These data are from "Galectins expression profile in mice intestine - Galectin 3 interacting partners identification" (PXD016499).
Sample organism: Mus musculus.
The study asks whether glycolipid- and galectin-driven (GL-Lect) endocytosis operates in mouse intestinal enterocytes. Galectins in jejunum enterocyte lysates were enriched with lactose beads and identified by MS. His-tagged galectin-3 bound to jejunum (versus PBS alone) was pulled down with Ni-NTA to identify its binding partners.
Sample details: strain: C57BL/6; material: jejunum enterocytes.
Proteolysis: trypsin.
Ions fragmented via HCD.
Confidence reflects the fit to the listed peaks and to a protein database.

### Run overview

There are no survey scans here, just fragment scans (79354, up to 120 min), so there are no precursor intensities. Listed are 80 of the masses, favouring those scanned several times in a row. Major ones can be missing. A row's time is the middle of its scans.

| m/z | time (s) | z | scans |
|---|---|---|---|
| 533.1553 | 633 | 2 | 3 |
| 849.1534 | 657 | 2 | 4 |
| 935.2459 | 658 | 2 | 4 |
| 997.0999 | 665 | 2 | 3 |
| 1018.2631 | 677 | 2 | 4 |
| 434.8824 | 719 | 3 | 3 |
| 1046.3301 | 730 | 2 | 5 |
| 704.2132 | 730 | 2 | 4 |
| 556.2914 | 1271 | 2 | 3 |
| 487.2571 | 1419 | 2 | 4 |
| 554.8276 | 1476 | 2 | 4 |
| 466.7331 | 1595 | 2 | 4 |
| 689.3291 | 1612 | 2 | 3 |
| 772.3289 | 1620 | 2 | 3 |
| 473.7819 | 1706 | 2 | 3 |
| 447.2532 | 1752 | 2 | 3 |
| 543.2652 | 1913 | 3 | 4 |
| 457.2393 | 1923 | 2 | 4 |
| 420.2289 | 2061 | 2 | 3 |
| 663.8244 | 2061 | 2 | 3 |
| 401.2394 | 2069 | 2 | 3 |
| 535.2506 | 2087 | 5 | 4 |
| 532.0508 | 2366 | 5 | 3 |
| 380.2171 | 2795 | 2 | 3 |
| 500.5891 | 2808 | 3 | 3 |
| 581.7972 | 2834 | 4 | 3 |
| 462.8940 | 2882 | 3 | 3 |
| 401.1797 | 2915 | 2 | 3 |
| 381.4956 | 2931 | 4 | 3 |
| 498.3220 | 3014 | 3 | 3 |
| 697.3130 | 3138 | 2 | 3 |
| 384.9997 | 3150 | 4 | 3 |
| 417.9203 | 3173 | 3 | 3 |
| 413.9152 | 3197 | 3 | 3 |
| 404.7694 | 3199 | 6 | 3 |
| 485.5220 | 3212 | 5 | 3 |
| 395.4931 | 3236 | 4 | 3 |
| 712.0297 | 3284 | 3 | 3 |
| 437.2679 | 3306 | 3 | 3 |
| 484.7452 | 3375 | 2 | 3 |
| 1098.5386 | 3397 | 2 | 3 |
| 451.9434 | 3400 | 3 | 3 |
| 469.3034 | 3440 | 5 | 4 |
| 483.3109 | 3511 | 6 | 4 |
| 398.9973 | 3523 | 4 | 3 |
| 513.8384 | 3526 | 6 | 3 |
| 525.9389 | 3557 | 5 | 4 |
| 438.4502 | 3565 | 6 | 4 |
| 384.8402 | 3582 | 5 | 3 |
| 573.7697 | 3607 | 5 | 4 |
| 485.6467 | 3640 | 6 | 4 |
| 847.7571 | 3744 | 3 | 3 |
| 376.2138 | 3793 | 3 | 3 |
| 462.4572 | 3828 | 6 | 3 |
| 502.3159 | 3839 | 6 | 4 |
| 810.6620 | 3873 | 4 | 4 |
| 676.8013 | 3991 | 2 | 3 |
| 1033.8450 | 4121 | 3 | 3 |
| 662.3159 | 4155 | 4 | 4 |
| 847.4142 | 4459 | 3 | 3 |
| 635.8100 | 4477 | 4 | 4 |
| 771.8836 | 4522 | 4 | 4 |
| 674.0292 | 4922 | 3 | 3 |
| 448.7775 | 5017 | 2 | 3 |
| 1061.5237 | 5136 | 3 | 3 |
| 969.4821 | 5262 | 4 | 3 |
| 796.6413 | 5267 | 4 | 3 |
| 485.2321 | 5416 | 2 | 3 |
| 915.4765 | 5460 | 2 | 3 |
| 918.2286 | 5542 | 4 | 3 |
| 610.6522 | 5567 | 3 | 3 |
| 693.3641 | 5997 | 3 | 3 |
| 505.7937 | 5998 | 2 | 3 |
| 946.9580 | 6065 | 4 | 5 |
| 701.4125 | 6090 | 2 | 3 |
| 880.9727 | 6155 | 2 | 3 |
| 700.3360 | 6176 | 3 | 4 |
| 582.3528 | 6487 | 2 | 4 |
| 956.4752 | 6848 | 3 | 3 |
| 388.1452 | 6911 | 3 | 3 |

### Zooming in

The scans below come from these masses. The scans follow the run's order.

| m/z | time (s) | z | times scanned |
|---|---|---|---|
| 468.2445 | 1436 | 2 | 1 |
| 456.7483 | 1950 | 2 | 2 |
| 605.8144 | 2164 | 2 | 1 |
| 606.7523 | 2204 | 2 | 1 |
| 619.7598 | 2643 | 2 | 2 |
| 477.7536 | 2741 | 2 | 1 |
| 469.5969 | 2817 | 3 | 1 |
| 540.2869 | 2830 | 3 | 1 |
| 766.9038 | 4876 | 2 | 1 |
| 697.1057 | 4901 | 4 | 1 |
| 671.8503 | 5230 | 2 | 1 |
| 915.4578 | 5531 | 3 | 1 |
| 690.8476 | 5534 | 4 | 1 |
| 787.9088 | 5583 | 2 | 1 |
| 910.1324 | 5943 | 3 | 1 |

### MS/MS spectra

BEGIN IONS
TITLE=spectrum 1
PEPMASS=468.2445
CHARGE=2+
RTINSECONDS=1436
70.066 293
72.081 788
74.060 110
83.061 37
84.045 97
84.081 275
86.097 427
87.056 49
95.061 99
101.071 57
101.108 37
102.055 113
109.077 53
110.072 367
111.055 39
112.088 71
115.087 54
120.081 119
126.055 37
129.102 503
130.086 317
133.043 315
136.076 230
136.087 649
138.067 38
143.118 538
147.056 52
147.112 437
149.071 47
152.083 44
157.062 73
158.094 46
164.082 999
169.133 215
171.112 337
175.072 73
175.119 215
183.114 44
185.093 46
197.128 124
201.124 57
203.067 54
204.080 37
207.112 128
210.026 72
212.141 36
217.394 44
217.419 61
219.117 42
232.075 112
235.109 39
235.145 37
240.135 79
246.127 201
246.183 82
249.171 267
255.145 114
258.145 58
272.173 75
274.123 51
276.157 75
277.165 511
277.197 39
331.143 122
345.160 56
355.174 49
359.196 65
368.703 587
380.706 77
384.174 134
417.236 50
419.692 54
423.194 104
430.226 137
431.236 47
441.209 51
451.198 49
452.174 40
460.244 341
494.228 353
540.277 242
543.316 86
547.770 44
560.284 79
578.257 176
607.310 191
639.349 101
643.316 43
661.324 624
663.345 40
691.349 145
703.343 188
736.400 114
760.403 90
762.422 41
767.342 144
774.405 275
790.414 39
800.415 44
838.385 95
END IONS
Suggested sequence: none found

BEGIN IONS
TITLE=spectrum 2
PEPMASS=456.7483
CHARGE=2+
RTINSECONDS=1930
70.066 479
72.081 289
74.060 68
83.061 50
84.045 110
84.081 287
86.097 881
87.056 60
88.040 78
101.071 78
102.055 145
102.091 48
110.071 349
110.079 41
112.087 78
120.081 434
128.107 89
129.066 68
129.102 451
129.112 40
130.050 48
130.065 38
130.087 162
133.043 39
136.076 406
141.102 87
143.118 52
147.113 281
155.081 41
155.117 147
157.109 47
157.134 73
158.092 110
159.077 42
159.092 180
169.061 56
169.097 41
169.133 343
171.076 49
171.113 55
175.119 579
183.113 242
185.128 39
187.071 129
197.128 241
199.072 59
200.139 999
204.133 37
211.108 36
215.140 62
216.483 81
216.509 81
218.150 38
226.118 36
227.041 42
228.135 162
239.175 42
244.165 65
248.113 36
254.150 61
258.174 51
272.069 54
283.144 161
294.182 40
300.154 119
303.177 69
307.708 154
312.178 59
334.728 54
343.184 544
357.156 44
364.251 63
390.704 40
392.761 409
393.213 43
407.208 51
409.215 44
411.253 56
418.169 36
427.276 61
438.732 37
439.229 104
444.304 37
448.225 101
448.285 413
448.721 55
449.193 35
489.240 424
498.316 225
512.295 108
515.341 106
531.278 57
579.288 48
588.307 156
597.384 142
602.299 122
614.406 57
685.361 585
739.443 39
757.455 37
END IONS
Suggested sequence: NLPVGEAGR (strong, 95%)
Peak assignments: 70.066 (imm P) | 72.081 (imm V) | 84.045 (imm E-18) | 86.097 (imm L/I) | 87.056 (a1) | 102.055 (imm E) | 112.087 (imm R-17) | 129.112 (imm R) | 157.109 (y1-18) | 158.092 (y1-17) | 175.119 (y1) | 200.139 (a2) | 211.108 (b2-17) | 228.135 (b2) | 254.150 (PVG internal) | 303.177 (y3) | 343.184 (y7(2+)) | 489.240 (y5) | 588.307 (y6) | 685.361 (y7)

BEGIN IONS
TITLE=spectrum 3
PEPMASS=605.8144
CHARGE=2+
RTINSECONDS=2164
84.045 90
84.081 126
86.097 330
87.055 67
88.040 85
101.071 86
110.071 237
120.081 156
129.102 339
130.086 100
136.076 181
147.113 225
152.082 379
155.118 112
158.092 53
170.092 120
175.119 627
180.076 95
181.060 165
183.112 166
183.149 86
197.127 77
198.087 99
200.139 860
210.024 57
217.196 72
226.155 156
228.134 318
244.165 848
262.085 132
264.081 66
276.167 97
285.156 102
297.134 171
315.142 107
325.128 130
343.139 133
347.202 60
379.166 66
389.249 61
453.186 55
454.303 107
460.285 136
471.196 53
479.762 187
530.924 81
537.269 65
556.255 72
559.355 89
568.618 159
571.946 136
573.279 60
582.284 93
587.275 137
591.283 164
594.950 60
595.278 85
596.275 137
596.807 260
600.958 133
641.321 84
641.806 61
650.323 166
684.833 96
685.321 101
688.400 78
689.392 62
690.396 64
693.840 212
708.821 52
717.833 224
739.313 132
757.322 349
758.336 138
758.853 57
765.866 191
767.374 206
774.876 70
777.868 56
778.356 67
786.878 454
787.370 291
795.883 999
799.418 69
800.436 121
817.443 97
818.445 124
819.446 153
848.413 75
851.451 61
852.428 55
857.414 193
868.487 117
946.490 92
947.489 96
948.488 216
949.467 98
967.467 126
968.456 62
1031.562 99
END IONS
Suggested sequence: [+42.0106]-HYQTGQPLPK (moderate, 75%); else something else (very weak, 25%)
Peak assignments: 84.045 (imm Q-17) | 84.081 (imm K-17) | 86.097 (imm L/I) | 101.071 (imm Q) | 110.071 (imm H) | 129.102 (y1-18) | 130.086 (y1-17) | 136.076 (imm Y) | 147.113 (y1) | 152.082 (a1) | 180.076 (b1) | 226.155 (y2-18) | 244.165 (y2) | 315.142 (b5(2+)) | 325.128 (b2-18) | 343.139 (b2) | 379.166 (b6(2+)) | 453.186 (b3-18) | 454.303 (y4) | 471.196 (b3) | 596.807 (prec-18(2+)) | 739.313 (b6-18) | 757.322 (b6) | 851.451 (y8-17) | 868.487 (y8) | 949.467 (b8-18) | 967.467 (b8) | 1031.562 (y9)

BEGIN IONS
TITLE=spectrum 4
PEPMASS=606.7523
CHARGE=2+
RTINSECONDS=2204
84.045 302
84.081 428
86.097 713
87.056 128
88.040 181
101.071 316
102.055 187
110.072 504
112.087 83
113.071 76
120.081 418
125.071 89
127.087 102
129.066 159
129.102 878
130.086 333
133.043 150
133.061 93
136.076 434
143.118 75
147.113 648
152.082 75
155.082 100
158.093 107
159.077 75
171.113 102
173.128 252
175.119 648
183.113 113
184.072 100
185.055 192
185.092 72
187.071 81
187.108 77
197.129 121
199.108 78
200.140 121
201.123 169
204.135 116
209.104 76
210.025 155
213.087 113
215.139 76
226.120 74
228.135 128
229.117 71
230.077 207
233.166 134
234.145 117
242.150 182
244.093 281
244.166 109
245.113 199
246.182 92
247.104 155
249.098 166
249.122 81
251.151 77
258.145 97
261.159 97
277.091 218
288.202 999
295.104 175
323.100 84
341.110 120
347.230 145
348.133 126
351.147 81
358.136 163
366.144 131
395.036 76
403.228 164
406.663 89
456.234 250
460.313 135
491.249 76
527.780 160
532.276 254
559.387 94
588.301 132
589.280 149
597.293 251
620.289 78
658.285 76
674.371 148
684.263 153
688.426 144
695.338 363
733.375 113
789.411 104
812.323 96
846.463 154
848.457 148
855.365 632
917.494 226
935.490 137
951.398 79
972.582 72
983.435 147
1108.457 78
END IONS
Suggested sequence: NDQC[+57.0215]YEDIR (very strong, 99%)
Peak assignments: 84.045 (imm E-18) | 86.097 (imm L/I) | 87.056 (a1) | 88.040 (imm D) | 101.071 (imm Q) | 102.055 (imm E) | 112.087 (imm R-17) | 133.043 (imm C(cam)) | 136.076 (imm Y) | 158.093 (y1-17) | 175.119 (y1) | 230.077 (b2) | 288.202 (y2) | 341.110 (b3-17) | 358.136 (b3) | 403.228 (y3) | 532.276 (y4) | 695.338 (y5) | 855.365 (y6) | 983.435 (y7)

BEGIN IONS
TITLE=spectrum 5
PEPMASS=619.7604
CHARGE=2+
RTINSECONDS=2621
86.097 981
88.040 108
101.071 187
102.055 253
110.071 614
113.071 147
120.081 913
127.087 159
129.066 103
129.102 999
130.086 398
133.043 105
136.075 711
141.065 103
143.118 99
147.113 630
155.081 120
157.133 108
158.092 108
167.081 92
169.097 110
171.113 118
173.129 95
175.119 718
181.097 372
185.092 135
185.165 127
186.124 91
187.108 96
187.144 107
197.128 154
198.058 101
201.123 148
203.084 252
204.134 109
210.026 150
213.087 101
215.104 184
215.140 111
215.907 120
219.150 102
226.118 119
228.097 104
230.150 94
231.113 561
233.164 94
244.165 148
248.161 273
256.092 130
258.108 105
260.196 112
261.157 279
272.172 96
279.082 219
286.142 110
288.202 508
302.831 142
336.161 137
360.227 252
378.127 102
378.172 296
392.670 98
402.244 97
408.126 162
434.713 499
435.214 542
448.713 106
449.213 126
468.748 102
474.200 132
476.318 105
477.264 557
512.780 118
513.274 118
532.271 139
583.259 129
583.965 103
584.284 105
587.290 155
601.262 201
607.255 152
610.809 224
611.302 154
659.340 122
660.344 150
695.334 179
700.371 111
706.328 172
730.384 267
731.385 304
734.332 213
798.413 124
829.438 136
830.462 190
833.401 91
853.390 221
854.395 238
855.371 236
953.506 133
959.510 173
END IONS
Relative to scan 4, this peptide measures about 26.02 Da heavier. Shared peaks include scan 4's y1, y2, y4, y5 and y6. Shifted by that mass: that scan's b2 to 256.092.
Suggested sequence: [+26.0157]-NDQC[+57.0215]YEDIR (moderate, 70%); else something else (very weak, 30%)
Peak assignments: 86.097 (imm L/I) | 88.040 (imm D) | 101.071 (imm Q) | 102.055 (imm E) | 113.071 (a1) | 133.043 (imm C(cam)) | 136.075 (imm Y) | 141.065 (b1) | 158.092 (y1-17) | 175.119 (y1) | 228.097 (a2) | 256.092 (b2) | 288.202 (y2) | 532.271 (y4) | 695.334 (y5) | 855.371 (y6)

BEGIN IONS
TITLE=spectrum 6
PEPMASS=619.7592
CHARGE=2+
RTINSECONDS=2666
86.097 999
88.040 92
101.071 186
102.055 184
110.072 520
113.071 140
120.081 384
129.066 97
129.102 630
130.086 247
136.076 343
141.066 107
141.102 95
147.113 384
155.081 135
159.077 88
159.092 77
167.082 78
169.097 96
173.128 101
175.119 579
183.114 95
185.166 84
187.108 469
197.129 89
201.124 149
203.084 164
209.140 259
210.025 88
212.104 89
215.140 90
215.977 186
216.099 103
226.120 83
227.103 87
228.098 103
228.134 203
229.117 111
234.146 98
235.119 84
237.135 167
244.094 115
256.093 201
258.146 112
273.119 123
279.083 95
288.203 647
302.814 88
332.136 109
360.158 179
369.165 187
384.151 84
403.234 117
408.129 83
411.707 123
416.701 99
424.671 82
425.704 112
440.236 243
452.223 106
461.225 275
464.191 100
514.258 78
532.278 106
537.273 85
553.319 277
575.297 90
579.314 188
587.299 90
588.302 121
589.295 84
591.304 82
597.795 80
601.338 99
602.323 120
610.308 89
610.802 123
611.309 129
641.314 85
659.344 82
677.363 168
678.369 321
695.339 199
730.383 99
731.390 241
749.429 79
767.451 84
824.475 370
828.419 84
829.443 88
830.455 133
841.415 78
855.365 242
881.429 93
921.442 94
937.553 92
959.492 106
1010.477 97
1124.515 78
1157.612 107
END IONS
Relative to scan 4, this peptide measures about 26.01 Da heavier. Recurring here: scan 4's y1, y2, y3, y4, y5 and y6. Moved by the same mass: scan 4's b2 to 256.093, b3 to 384.151.
Suggested sequence: [+26.0157]-NDQC[+57.0215]YEDIR (strong, 85%); else something else (very weak, 15%)
Peak assignments: 86.097 (imm L/I) | 88.040 (imm D) | 101.071 (imm Q) | 102.055 (imm E) | 113.071 (a1) | 136.076 (imm Y) | 141.066 (b1) | 175.119 (y1) | 228.098 (a2) | 256.093 (b2) | 288.203 (y2) | 384.151 (b3) | 403.234 (y3) | 514.258 (y4-18) | 532.278 (y4) | 695.339 (y5) | 855.365 (y6)

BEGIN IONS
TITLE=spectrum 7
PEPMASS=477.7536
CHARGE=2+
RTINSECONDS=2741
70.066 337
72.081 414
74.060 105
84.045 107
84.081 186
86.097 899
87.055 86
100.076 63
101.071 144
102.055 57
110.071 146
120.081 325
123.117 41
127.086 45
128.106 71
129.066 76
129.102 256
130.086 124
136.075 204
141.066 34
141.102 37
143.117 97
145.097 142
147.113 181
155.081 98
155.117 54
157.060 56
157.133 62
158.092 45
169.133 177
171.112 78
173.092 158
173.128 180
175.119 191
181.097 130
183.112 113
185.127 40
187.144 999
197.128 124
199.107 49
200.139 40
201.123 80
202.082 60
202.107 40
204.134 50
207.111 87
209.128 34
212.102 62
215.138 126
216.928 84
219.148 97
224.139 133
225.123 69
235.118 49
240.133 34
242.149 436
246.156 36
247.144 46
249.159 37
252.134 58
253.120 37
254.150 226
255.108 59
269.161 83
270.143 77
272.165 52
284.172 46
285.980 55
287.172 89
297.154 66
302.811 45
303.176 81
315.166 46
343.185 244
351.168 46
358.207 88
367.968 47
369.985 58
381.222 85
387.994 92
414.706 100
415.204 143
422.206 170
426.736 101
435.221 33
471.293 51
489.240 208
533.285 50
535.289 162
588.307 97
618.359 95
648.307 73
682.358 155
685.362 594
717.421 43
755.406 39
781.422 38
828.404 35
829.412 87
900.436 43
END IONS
Against scan 2, the neutral mass is about 42.01 Da heavier. The peaks in common include scan 2's y1, y3, y5, y6, y7 and y7(2+). Moved by the same mass: scan 2's b2 to 270.143.
Suggested sequence: [+42.0106]-NLPVGEAGR (moderate, 80%); else something else (very weak, 20%)
Peak assignments: 70.066 (imm P) | 72.081 (imm V) | 84.045 (imm E-18) | 86.097 (imm L/I) | 87.055 (imm N) | 102.055 (imm E) | 129.066 (a1) | 157.060 (b1) | 158.092 (y1-17) | 175.119 (y1) | 242.149 (a2) | 252.134 (b2-18) | 253.120 (b2-17) | 254.150 (PVG internal) | 270.143 (b2) | 303.176 (y3) | 343.185 (y7(2+)) | 489.240 (y5) | 588.307 (y6) | 685.362 (y7) | 781.422 (y8-17)

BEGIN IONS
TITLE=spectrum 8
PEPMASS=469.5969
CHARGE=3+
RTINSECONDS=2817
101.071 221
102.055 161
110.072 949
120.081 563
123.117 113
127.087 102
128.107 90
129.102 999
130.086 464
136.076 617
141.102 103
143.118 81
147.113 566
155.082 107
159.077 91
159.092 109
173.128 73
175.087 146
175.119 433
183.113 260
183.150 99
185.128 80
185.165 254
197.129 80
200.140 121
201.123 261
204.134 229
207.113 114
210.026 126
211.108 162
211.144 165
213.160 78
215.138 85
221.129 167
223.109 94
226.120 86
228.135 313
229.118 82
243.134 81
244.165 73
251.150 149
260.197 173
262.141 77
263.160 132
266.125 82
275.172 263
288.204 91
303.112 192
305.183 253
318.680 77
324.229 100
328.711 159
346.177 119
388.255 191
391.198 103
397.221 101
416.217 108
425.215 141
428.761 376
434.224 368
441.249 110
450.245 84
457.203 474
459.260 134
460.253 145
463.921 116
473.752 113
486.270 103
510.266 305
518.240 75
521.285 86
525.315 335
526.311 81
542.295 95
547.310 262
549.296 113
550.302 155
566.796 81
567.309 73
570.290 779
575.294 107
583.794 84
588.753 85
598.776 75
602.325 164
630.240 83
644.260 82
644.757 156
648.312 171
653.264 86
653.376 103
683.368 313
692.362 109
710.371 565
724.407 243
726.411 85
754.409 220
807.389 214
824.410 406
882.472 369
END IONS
Suggested sequence: [+42.0106]-REELLAQHLAGK (moderate, 75%); else something else (very weak, 25%)
Peak assignments: 101.071 (imm Q) | 102.055 (imm E) | 110.072 (imm H) | 129.102 (y1-18) | 130.086 (y1-17) | 147.113 (y1) | 204.134 (y2) | 263.160 (y5(2+)) | 275.172 (y3) | 318.680 (y6-17(2+)) | 388.255 (y4) | 450.245 (LAQH internal) | 457.203 (b3) | 463.921 (prec-17(3+)) | 510.266 (b8(2+)) | 525.315 (y5) | 542.295 (a4) | 570.290 (b4) | 602.325 (b10(2+)) | 653.376 (y6) | 683.368 (b5) | 724.407 (y7) | 726.411 (a6) | 754.409 (b6) | 882.472 (b7)

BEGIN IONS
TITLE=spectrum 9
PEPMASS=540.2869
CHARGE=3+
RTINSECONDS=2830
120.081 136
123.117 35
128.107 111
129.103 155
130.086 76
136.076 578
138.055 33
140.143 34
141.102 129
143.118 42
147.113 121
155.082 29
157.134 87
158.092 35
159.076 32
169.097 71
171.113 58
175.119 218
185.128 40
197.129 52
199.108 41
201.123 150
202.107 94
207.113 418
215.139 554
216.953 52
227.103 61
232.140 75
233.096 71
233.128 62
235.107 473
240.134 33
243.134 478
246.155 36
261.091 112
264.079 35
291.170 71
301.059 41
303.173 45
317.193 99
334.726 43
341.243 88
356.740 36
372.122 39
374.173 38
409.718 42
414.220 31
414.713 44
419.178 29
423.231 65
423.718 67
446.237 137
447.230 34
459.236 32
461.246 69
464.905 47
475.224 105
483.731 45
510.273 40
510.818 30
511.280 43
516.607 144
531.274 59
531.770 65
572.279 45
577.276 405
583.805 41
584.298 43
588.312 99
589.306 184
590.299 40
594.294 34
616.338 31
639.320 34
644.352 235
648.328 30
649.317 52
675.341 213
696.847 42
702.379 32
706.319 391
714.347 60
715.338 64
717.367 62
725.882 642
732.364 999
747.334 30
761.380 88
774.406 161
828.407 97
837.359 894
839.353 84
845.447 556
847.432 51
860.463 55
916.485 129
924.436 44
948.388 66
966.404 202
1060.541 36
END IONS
Suggested sequence: APYARPNFLQNTAR (very strong, 99%)
Peak assignments: 120.081 (imm F) | 136.076 (imm Y) | 141.102 (a2) | 158.092 (y1-17) | 169.097 (b2) | 175.119 (y1) | 246.155 (y2) | 459.236 (b8(2+)) | 461.246 (y4) | 516.607 (y13(3+)) | 572.279 (y5-17) | 589.306 (y5) | 639.320 (b6-17) | 644.352 (y11(2+)) | 714.347 (b13-17(2+)) | 717.367 (y12-17(2+)) | 725.882 (y12(2+)) | 774.406 (y13(2+)) | 1060.541 (y9)
Another precursor seems to contribute: LEMEMEAAR [z=2] - 243.134 (b2) | 317.193 (y3) | 374.173 (b3) | 446.237 (y4) | 577.276 (y5) | 706.319 (y6) | 837.359 (y7) | 966.404 (y8)

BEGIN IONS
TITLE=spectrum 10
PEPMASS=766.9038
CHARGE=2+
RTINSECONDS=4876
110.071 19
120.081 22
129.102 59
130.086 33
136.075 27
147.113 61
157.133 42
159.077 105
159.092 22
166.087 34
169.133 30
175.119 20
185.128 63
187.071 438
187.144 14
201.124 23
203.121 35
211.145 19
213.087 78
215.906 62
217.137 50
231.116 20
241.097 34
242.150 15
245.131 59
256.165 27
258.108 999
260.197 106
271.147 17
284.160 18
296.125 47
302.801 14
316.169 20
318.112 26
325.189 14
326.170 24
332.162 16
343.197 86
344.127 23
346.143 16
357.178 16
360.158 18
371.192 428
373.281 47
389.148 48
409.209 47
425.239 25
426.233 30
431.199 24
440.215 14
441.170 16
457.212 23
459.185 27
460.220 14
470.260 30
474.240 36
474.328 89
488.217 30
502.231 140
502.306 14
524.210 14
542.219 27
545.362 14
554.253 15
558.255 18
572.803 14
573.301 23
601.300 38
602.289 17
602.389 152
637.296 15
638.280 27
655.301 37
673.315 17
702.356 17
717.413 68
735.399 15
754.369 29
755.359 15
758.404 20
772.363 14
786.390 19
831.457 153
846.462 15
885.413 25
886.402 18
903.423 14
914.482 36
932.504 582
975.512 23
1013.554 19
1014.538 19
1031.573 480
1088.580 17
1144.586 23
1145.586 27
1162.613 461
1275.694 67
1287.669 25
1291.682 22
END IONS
Suggested sequence: DAALMVTNDGATILK (very strong, 99%)
Peak assignments: 129.102 (y1-18) | 130.086 (y1-17) | 147.113 (y1) | 157.133 (AL-28 internal) | 159.077 (a2) | 185.128 (AL internal) | 187.071 (b2) | 201.124 (VT internal) | 203.121 (MV-28 internal) | 217.137 (LM-28 internal) | 231.116 (MV internal) | 245.131 (LM internal) | 256.165 (AAL internal) | 258.108 (b3) | 260.197 (y2) | 316.169 (ALM internal) | 332.162 (MVT internal) | 343.197 (a4) | 371.192 (b4) | 373.281 (y3) | 474.240 (a5) | 474.328 (y4) | 502.231 (b5) | 545.362 (y5) | 572.803 (y11-18(2+)) | 573.301 (y11-17(2+)) | 601.300 (b6) | 602.389 (y6) | 717.413 (y7) | 831.457 (y8) | 932.504 (y9) | 1013.554 (y10-18) | 1014.538 (y10-17) | 1031.573 (y10) | 1145.586 (y11-17) | 1162.613 (y11) | 1275.694 (y12)

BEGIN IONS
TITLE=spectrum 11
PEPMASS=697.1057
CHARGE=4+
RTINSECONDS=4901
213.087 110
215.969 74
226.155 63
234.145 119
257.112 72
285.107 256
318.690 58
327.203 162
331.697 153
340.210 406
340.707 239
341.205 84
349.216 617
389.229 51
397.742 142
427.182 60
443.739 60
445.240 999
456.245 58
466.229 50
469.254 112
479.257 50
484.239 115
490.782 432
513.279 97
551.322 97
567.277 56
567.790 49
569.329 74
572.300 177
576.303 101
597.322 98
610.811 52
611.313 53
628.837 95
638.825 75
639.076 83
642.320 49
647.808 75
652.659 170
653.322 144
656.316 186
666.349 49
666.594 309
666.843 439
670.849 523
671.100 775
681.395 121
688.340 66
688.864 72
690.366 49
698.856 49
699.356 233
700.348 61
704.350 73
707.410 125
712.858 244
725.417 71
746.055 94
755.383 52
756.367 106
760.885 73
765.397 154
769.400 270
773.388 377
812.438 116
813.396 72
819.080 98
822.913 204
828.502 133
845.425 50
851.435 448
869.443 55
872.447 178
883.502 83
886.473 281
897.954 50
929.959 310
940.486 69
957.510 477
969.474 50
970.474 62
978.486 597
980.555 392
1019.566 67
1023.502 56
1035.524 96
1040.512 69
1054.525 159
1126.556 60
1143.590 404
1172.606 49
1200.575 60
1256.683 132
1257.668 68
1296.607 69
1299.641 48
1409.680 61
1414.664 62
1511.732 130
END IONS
Suggested sequence: KPTTTM[+57.0215]IPDVDC[+57.0215]LLWAIGRDPNSK (moderate, 70%); else something else (very weak, 30%)
Peak assignments: 213.087 (PD internal) | 226.155 (b2) | 234.145 (y2) | 327.203 (b3) | 427.182 (PDVD internal) | 443.739 (y8(2+)) | 445.240 (y4) | 479.257 (y9(2+)) | 572.300 (y10(2+)) | 628.837 (y11(2+)) | 652.659 (y17(3+)) | 699.356 (b6-18) | 755.383 (y7-18) | 756.367 (y7-17) | 765.397 (y13(2+)) | 773.388 (y7) | 812.438 (b7-18) | 822.913 (y14(2+)) | 869.443 (y8-17) | 872.447 (y15(2+)) | 886.473 (y8) | 929.959 (y16(2+)) | 940.486 (y9-17) | 957.510 (y9) | 969.474 (y17-18(2+)) | 978.486 (y17(2+)) | 1035.524 (b18(2+)) | 1126.556 (y10-17) | 1143.590 (y10) | 1256.683 (y11) | 1511.732 (b13-18)

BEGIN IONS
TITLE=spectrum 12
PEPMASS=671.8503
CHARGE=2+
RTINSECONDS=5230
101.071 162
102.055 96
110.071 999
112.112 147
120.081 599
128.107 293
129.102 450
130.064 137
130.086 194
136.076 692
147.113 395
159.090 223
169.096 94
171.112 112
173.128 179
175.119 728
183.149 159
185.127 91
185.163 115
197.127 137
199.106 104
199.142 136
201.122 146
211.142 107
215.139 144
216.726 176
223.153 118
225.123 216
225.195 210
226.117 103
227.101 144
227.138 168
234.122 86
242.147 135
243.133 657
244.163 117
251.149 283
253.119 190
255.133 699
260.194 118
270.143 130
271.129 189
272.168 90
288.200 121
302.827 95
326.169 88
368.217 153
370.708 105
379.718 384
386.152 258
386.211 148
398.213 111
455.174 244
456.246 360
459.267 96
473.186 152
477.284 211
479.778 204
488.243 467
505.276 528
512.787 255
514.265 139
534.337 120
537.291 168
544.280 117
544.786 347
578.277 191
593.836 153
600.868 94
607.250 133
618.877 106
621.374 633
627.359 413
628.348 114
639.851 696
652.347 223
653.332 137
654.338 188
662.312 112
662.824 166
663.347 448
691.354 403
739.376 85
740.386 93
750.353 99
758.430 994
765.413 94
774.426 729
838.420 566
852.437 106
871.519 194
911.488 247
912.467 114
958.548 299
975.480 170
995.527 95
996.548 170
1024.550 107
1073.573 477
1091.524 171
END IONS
Suggested sequence: [+26.0157]-IDLHFLQQM[+15.9949]R (strong, 85%); else something else (very weak, 15%)
Peak assignments: 101.071 (imm Q) | 110.071 (imm H) | 112.112 (a1) | 120.081 (imm F) | 175.119 (y1) | 227.138 (a2) | 255.133 (b2) | 368.217 (b3) | 386.211 (y3-64) | 456.246 (y7-64(2+)) | 477.284 (a4) | 488.243 (y7(2+)) | 505.276 (b4) | 512.787 (y8-64(2+)) | 544.786 (y8(2+)) | 627.359 (y5-64) | 639.851 (prec-64(2+)) | 652.347 (b5) | 691.354 (y5) | 774.426 (y6-64) | 838.420 (y6) | 911.488 (y7-64) | 975.480 (y7)

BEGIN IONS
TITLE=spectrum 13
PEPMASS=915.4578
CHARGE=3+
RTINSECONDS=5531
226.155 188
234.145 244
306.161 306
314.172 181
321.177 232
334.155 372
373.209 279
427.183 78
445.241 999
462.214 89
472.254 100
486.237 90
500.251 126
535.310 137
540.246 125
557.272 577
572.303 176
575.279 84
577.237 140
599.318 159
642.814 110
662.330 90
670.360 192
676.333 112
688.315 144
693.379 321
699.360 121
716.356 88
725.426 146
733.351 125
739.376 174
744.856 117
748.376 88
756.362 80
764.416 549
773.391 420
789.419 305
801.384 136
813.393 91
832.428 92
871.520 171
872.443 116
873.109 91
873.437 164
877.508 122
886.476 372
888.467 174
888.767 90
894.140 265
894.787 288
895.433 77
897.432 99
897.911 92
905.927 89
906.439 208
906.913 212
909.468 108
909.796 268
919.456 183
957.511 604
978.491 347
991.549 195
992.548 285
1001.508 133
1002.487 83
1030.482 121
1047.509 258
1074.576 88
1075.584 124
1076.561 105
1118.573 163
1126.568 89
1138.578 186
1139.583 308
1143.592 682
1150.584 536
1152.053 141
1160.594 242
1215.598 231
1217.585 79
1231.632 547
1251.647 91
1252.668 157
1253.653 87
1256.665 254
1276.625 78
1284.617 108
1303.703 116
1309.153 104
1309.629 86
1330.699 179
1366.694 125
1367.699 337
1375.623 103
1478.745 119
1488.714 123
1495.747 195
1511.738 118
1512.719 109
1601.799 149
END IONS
Suggested sequence: KPTTTM[+15.9949]IPDVDC[+57.0215]LLWAIGRDPNSK (strong, 90%)
Peak assignments: 226.155 (b2) | 234.145 (y2) | 427.183 (PDVD internal) | 445.241 (y4) | 572.303 (y10(2+)) | 676.333 (b6) | 688.315 (b12(2+)) | 716.356 (y6) | 744.856 (b13(2+)) | 756.362 (y7-17) | 773.391 (y7) | 789.419 (b7) | 801.384 (b14(2+)) | 872.443 (y15(2+)) | 886.476 (b8) | 909.468 (prec-18(3+)) | 909.796 (prec-17(3+)) | 957.511 (y9) | 978.491 (y17(2+)) | 1001.508 (b9) | 1126.568 (y10-17) | 1143.592 (y10) | 1150.584 (b20(2+)) | 1215.598 (b11) | 1256.665 (y11) | 1375.623 (b12) | 1488.714 (b13) | 1601.799 (b14)
Another precursor seems to contribute: FWQDLM[+15.9949]NIAGTTLSSK [z=2] - 321.177 (y3) | 334.155 (b2) | 462.214 (b3) | 535.310 (y5) | 577.237 (b4) | 693.379 (y7) | 764.416 (y8) | 991.549 (y10) | 1138.578 (y11) | 1366.694 (y13)

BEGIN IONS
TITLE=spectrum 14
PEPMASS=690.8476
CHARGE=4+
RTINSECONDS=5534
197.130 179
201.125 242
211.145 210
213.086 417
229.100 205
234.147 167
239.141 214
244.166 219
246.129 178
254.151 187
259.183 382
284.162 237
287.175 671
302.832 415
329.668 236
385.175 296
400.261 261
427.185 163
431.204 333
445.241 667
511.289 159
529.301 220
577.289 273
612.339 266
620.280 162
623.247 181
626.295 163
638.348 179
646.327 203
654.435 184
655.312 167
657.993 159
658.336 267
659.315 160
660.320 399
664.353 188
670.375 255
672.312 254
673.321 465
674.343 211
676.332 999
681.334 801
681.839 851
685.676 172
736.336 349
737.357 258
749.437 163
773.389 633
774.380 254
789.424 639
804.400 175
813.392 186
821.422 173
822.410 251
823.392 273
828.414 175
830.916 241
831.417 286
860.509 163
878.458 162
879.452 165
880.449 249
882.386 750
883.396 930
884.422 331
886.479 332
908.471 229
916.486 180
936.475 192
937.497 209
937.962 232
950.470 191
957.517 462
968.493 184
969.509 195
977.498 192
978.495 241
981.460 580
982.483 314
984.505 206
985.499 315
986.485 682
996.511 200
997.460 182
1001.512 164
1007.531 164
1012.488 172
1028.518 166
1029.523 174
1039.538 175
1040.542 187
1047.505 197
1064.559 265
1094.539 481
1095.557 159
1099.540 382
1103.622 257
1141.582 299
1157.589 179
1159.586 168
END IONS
Relative to scan 13, the neutral mass is about 16.01 Da heavier. The peaks in common include scan 13's b6, b7, b8, b9, y2, y4, y7 and y9. Shifted by that mass, divided by the ion's charge: scan 13's y10 to 1159.586, y15(2+) to 880.449, y17(2+) to 986.485.
Suggested sequence: KPTTTM[+15.9949]IPDVDC[+57.0215]LLW[+15.9949]AIGRDPNSK (strong, 90%)
Peak assignments: 234.147 (y2) | 329.668 (b6-18(2+)) | 427.185 (PDVD internal) | 445.241 (y4) | 511.289 (b5-18) | 529.301 (b5) | 612.339 (b6-64) | 657.993 (y17(3+)) | 658.336 (b6-18) | 659.315 (b6-17) | 676.332 (b6) | 736.336 (b13-17(2+)) | 773.389 (y7) | 789.424 (b7) | 822.410 (y14-17(2+)) | 830.916 (y14(2+)) | 831.417 (y14(2+)+i) | 880.449 (y15(2+)) | 886.479 (b8) | 937.962 (b16(2+)) | 957.517 (y9) | 977.498 (y17-18(2+)) | 985.499 (b17-18(2+)) | 986.485 (y17(2+)) | 1001.512 (b9) | 1141.582 (y10-18) | 1159.586 (y10)

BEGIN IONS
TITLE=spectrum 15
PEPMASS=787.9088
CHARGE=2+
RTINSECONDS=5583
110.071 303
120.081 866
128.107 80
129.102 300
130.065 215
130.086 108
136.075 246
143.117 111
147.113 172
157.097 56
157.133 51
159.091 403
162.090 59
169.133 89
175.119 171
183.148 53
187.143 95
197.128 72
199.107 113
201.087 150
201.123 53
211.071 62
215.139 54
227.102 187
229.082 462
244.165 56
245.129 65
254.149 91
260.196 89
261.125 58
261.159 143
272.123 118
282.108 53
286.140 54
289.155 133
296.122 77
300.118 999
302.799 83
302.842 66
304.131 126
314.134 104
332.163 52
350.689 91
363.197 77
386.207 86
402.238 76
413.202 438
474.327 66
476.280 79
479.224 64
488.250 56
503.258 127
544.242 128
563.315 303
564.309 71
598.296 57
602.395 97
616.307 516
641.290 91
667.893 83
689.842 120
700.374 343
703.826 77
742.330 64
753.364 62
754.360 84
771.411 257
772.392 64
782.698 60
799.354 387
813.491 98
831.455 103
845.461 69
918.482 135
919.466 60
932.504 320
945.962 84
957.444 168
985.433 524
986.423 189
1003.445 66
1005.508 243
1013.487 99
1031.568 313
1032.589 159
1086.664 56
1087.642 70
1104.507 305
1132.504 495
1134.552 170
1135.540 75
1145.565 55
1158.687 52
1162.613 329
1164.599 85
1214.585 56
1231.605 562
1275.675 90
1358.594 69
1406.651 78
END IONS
Compared with scan 10, this peptide measures about 42.01 Da heavier. Shared peaks include scan 10's y1, y2, y4, y8, y9, y10 and y11. Moved by the same mass: that scan's b2 to 229.082, b3 to 300.118, b4 to 413.202, b5 to 544.242.
Suggested sequence: [+42.0106]-DAALMVTNDGATILK (moderate, 80%); else something else (very weak, 20%)
Peak assignments: 129.102 (y1-18) | 130.086 (y1-17) | 147.113 (y1) | 201.087 (a2) | 211.071 (b2-18) | 229.082 (b2) | 260.196 (y2) | 272.123 (a3) | 282.108 (b3-18) | 300.118 (b3) | 332.163 (MVT internal) | 413.202 (b4) | 474.327 (y4) | 544.242 (b5) | 831.455 (y8) | 932.504 (y9) | 1031.568 (y10) | 1162.613 (y11)

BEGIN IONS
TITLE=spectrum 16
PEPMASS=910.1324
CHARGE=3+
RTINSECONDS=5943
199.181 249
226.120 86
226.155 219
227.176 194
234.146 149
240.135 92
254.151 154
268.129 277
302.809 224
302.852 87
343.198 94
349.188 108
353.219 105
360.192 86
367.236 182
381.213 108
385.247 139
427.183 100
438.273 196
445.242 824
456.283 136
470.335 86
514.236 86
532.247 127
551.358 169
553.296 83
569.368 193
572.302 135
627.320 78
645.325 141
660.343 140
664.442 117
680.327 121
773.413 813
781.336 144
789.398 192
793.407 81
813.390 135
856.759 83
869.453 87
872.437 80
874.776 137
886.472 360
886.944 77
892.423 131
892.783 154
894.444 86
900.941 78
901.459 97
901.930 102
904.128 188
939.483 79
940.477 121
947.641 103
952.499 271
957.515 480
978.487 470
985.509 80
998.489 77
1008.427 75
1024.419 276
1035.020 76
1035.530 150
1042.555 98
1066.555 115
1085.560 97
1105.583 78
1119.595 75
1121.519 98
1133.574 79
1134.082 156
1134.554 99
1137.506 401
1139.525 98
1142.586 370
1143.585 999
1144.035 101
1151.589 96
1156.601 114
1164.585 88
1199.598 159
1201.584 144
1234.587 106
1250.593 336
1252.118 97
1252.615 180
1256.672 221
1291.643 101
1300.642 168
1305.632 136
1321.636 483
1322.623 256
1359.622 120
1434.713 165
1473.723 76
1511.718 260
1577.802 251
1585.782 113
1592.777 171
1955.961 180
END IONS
Compared with scan 13, this peptide measures about 15.98 Da lighter. Shared peaks include scan 13's b2, y2, y4, y9, y10, y10(2+), y11 and y15(2+). Shifted by that mass, divided by the ion's charge: that scan's b6 to 660.343, b11 to 1199.598, b12 to 1359.622, b12(2+) to 680.327, b14(2+) to 793.407.
Suggested sequence: KPTTTMIPDVDC[+57.0215]LLWAIGRDPNSK (very strong, 99%)
Peak assignments: 199.181 (LL-28 internal) | 226.155 (b2) | 227.176 (LL internal) | 234.146 (y2) | 427.183 (PDVD internal) | 445.242 (y4) | 572.302 (y10(2+)) | 645.325 (PTTTMI internal) | 660.343 (b6) | 680.327 (b12(2+)) | 773.413 (b7) | 793.407 (b14(2+)) | 869.453 (y8-17) | 872.437 (y15(2+)) | 886.472 (y8) | 904.128 (prec-18(3+)) | 939.483 (y9-18) | 940.477 (y9-17) | 957.515 (y9) | 978.487 (b17(2+)) | 985.509 (b9) | 998.489 (b18-17(2+)) | 1035.020 (y18(2+)) | 1035.530 (y18(2+)+i) | 1066.555 (b10-18) | 1133.574 (b20-18(2+)) | 1134.082 (b20-17(2+)) | 1142.586 (b20(2+)) | 1143.585 (y10) | 1199.598 (b11) | 1201.584 (y21(2+)) | 1252.118 (y22(2+)) | 1252.615 (y22(2+)+i) | 1256.672 (y11) | 1291.643 (b23(2+)) | 1300.642 (y23(2+)) | 1359.622 (b12) | 1585.782 (b14) | 1955.961 (b17)

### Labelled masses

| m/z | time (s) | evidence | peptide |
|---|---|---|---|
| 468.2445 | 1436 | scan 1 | unknown |
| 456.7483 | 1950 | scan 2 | NLPVGEAGR |
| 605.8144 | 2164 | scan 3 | [+42.0106]-HYQTGQPLPK (uncertain) |
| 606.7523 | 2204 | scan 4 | NDQC[+57.0215]YEDIR |
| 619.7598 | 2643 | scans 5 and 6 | [+26.0157]-NDQC[+57.0215]YEDIR |
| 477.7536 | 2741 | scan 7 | [+42.0106]-NLPVGEAGR (uncertain) |
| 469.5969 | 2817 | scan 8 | [+42.0106]-REELLAQHLAGK (uncertain) |
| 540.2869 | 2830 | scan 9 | APYARPNFLQNTAR |
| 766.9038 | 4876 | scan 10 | DAALMVTNDGATILK |
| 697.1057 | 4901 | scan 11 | KPTTTM[+57.0215]IPDVDC[+57.0215]LLWAIGRDPNSK (uncertain) |
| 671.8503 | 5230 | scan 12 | [+26.0157]-IDLHFLQQM[+15.9949]R |
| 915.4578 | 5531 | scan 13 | KPTTTM[+15.9949]IPDVDC[+57.0215]LLWAIGRDPNSK |
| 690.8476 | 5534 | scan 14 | KPTTTM[+15.9949]IPDVDC[+57.0215]LLW[+15.9949]AIGRDPNSK |
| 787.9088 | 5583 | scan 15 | [+42.0106]-DAALMVTNDGATILK (uncertain) |
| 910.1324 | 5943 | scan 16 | KPTTTMIPDVDC[+57.0215]LLWAIGRDPNSK |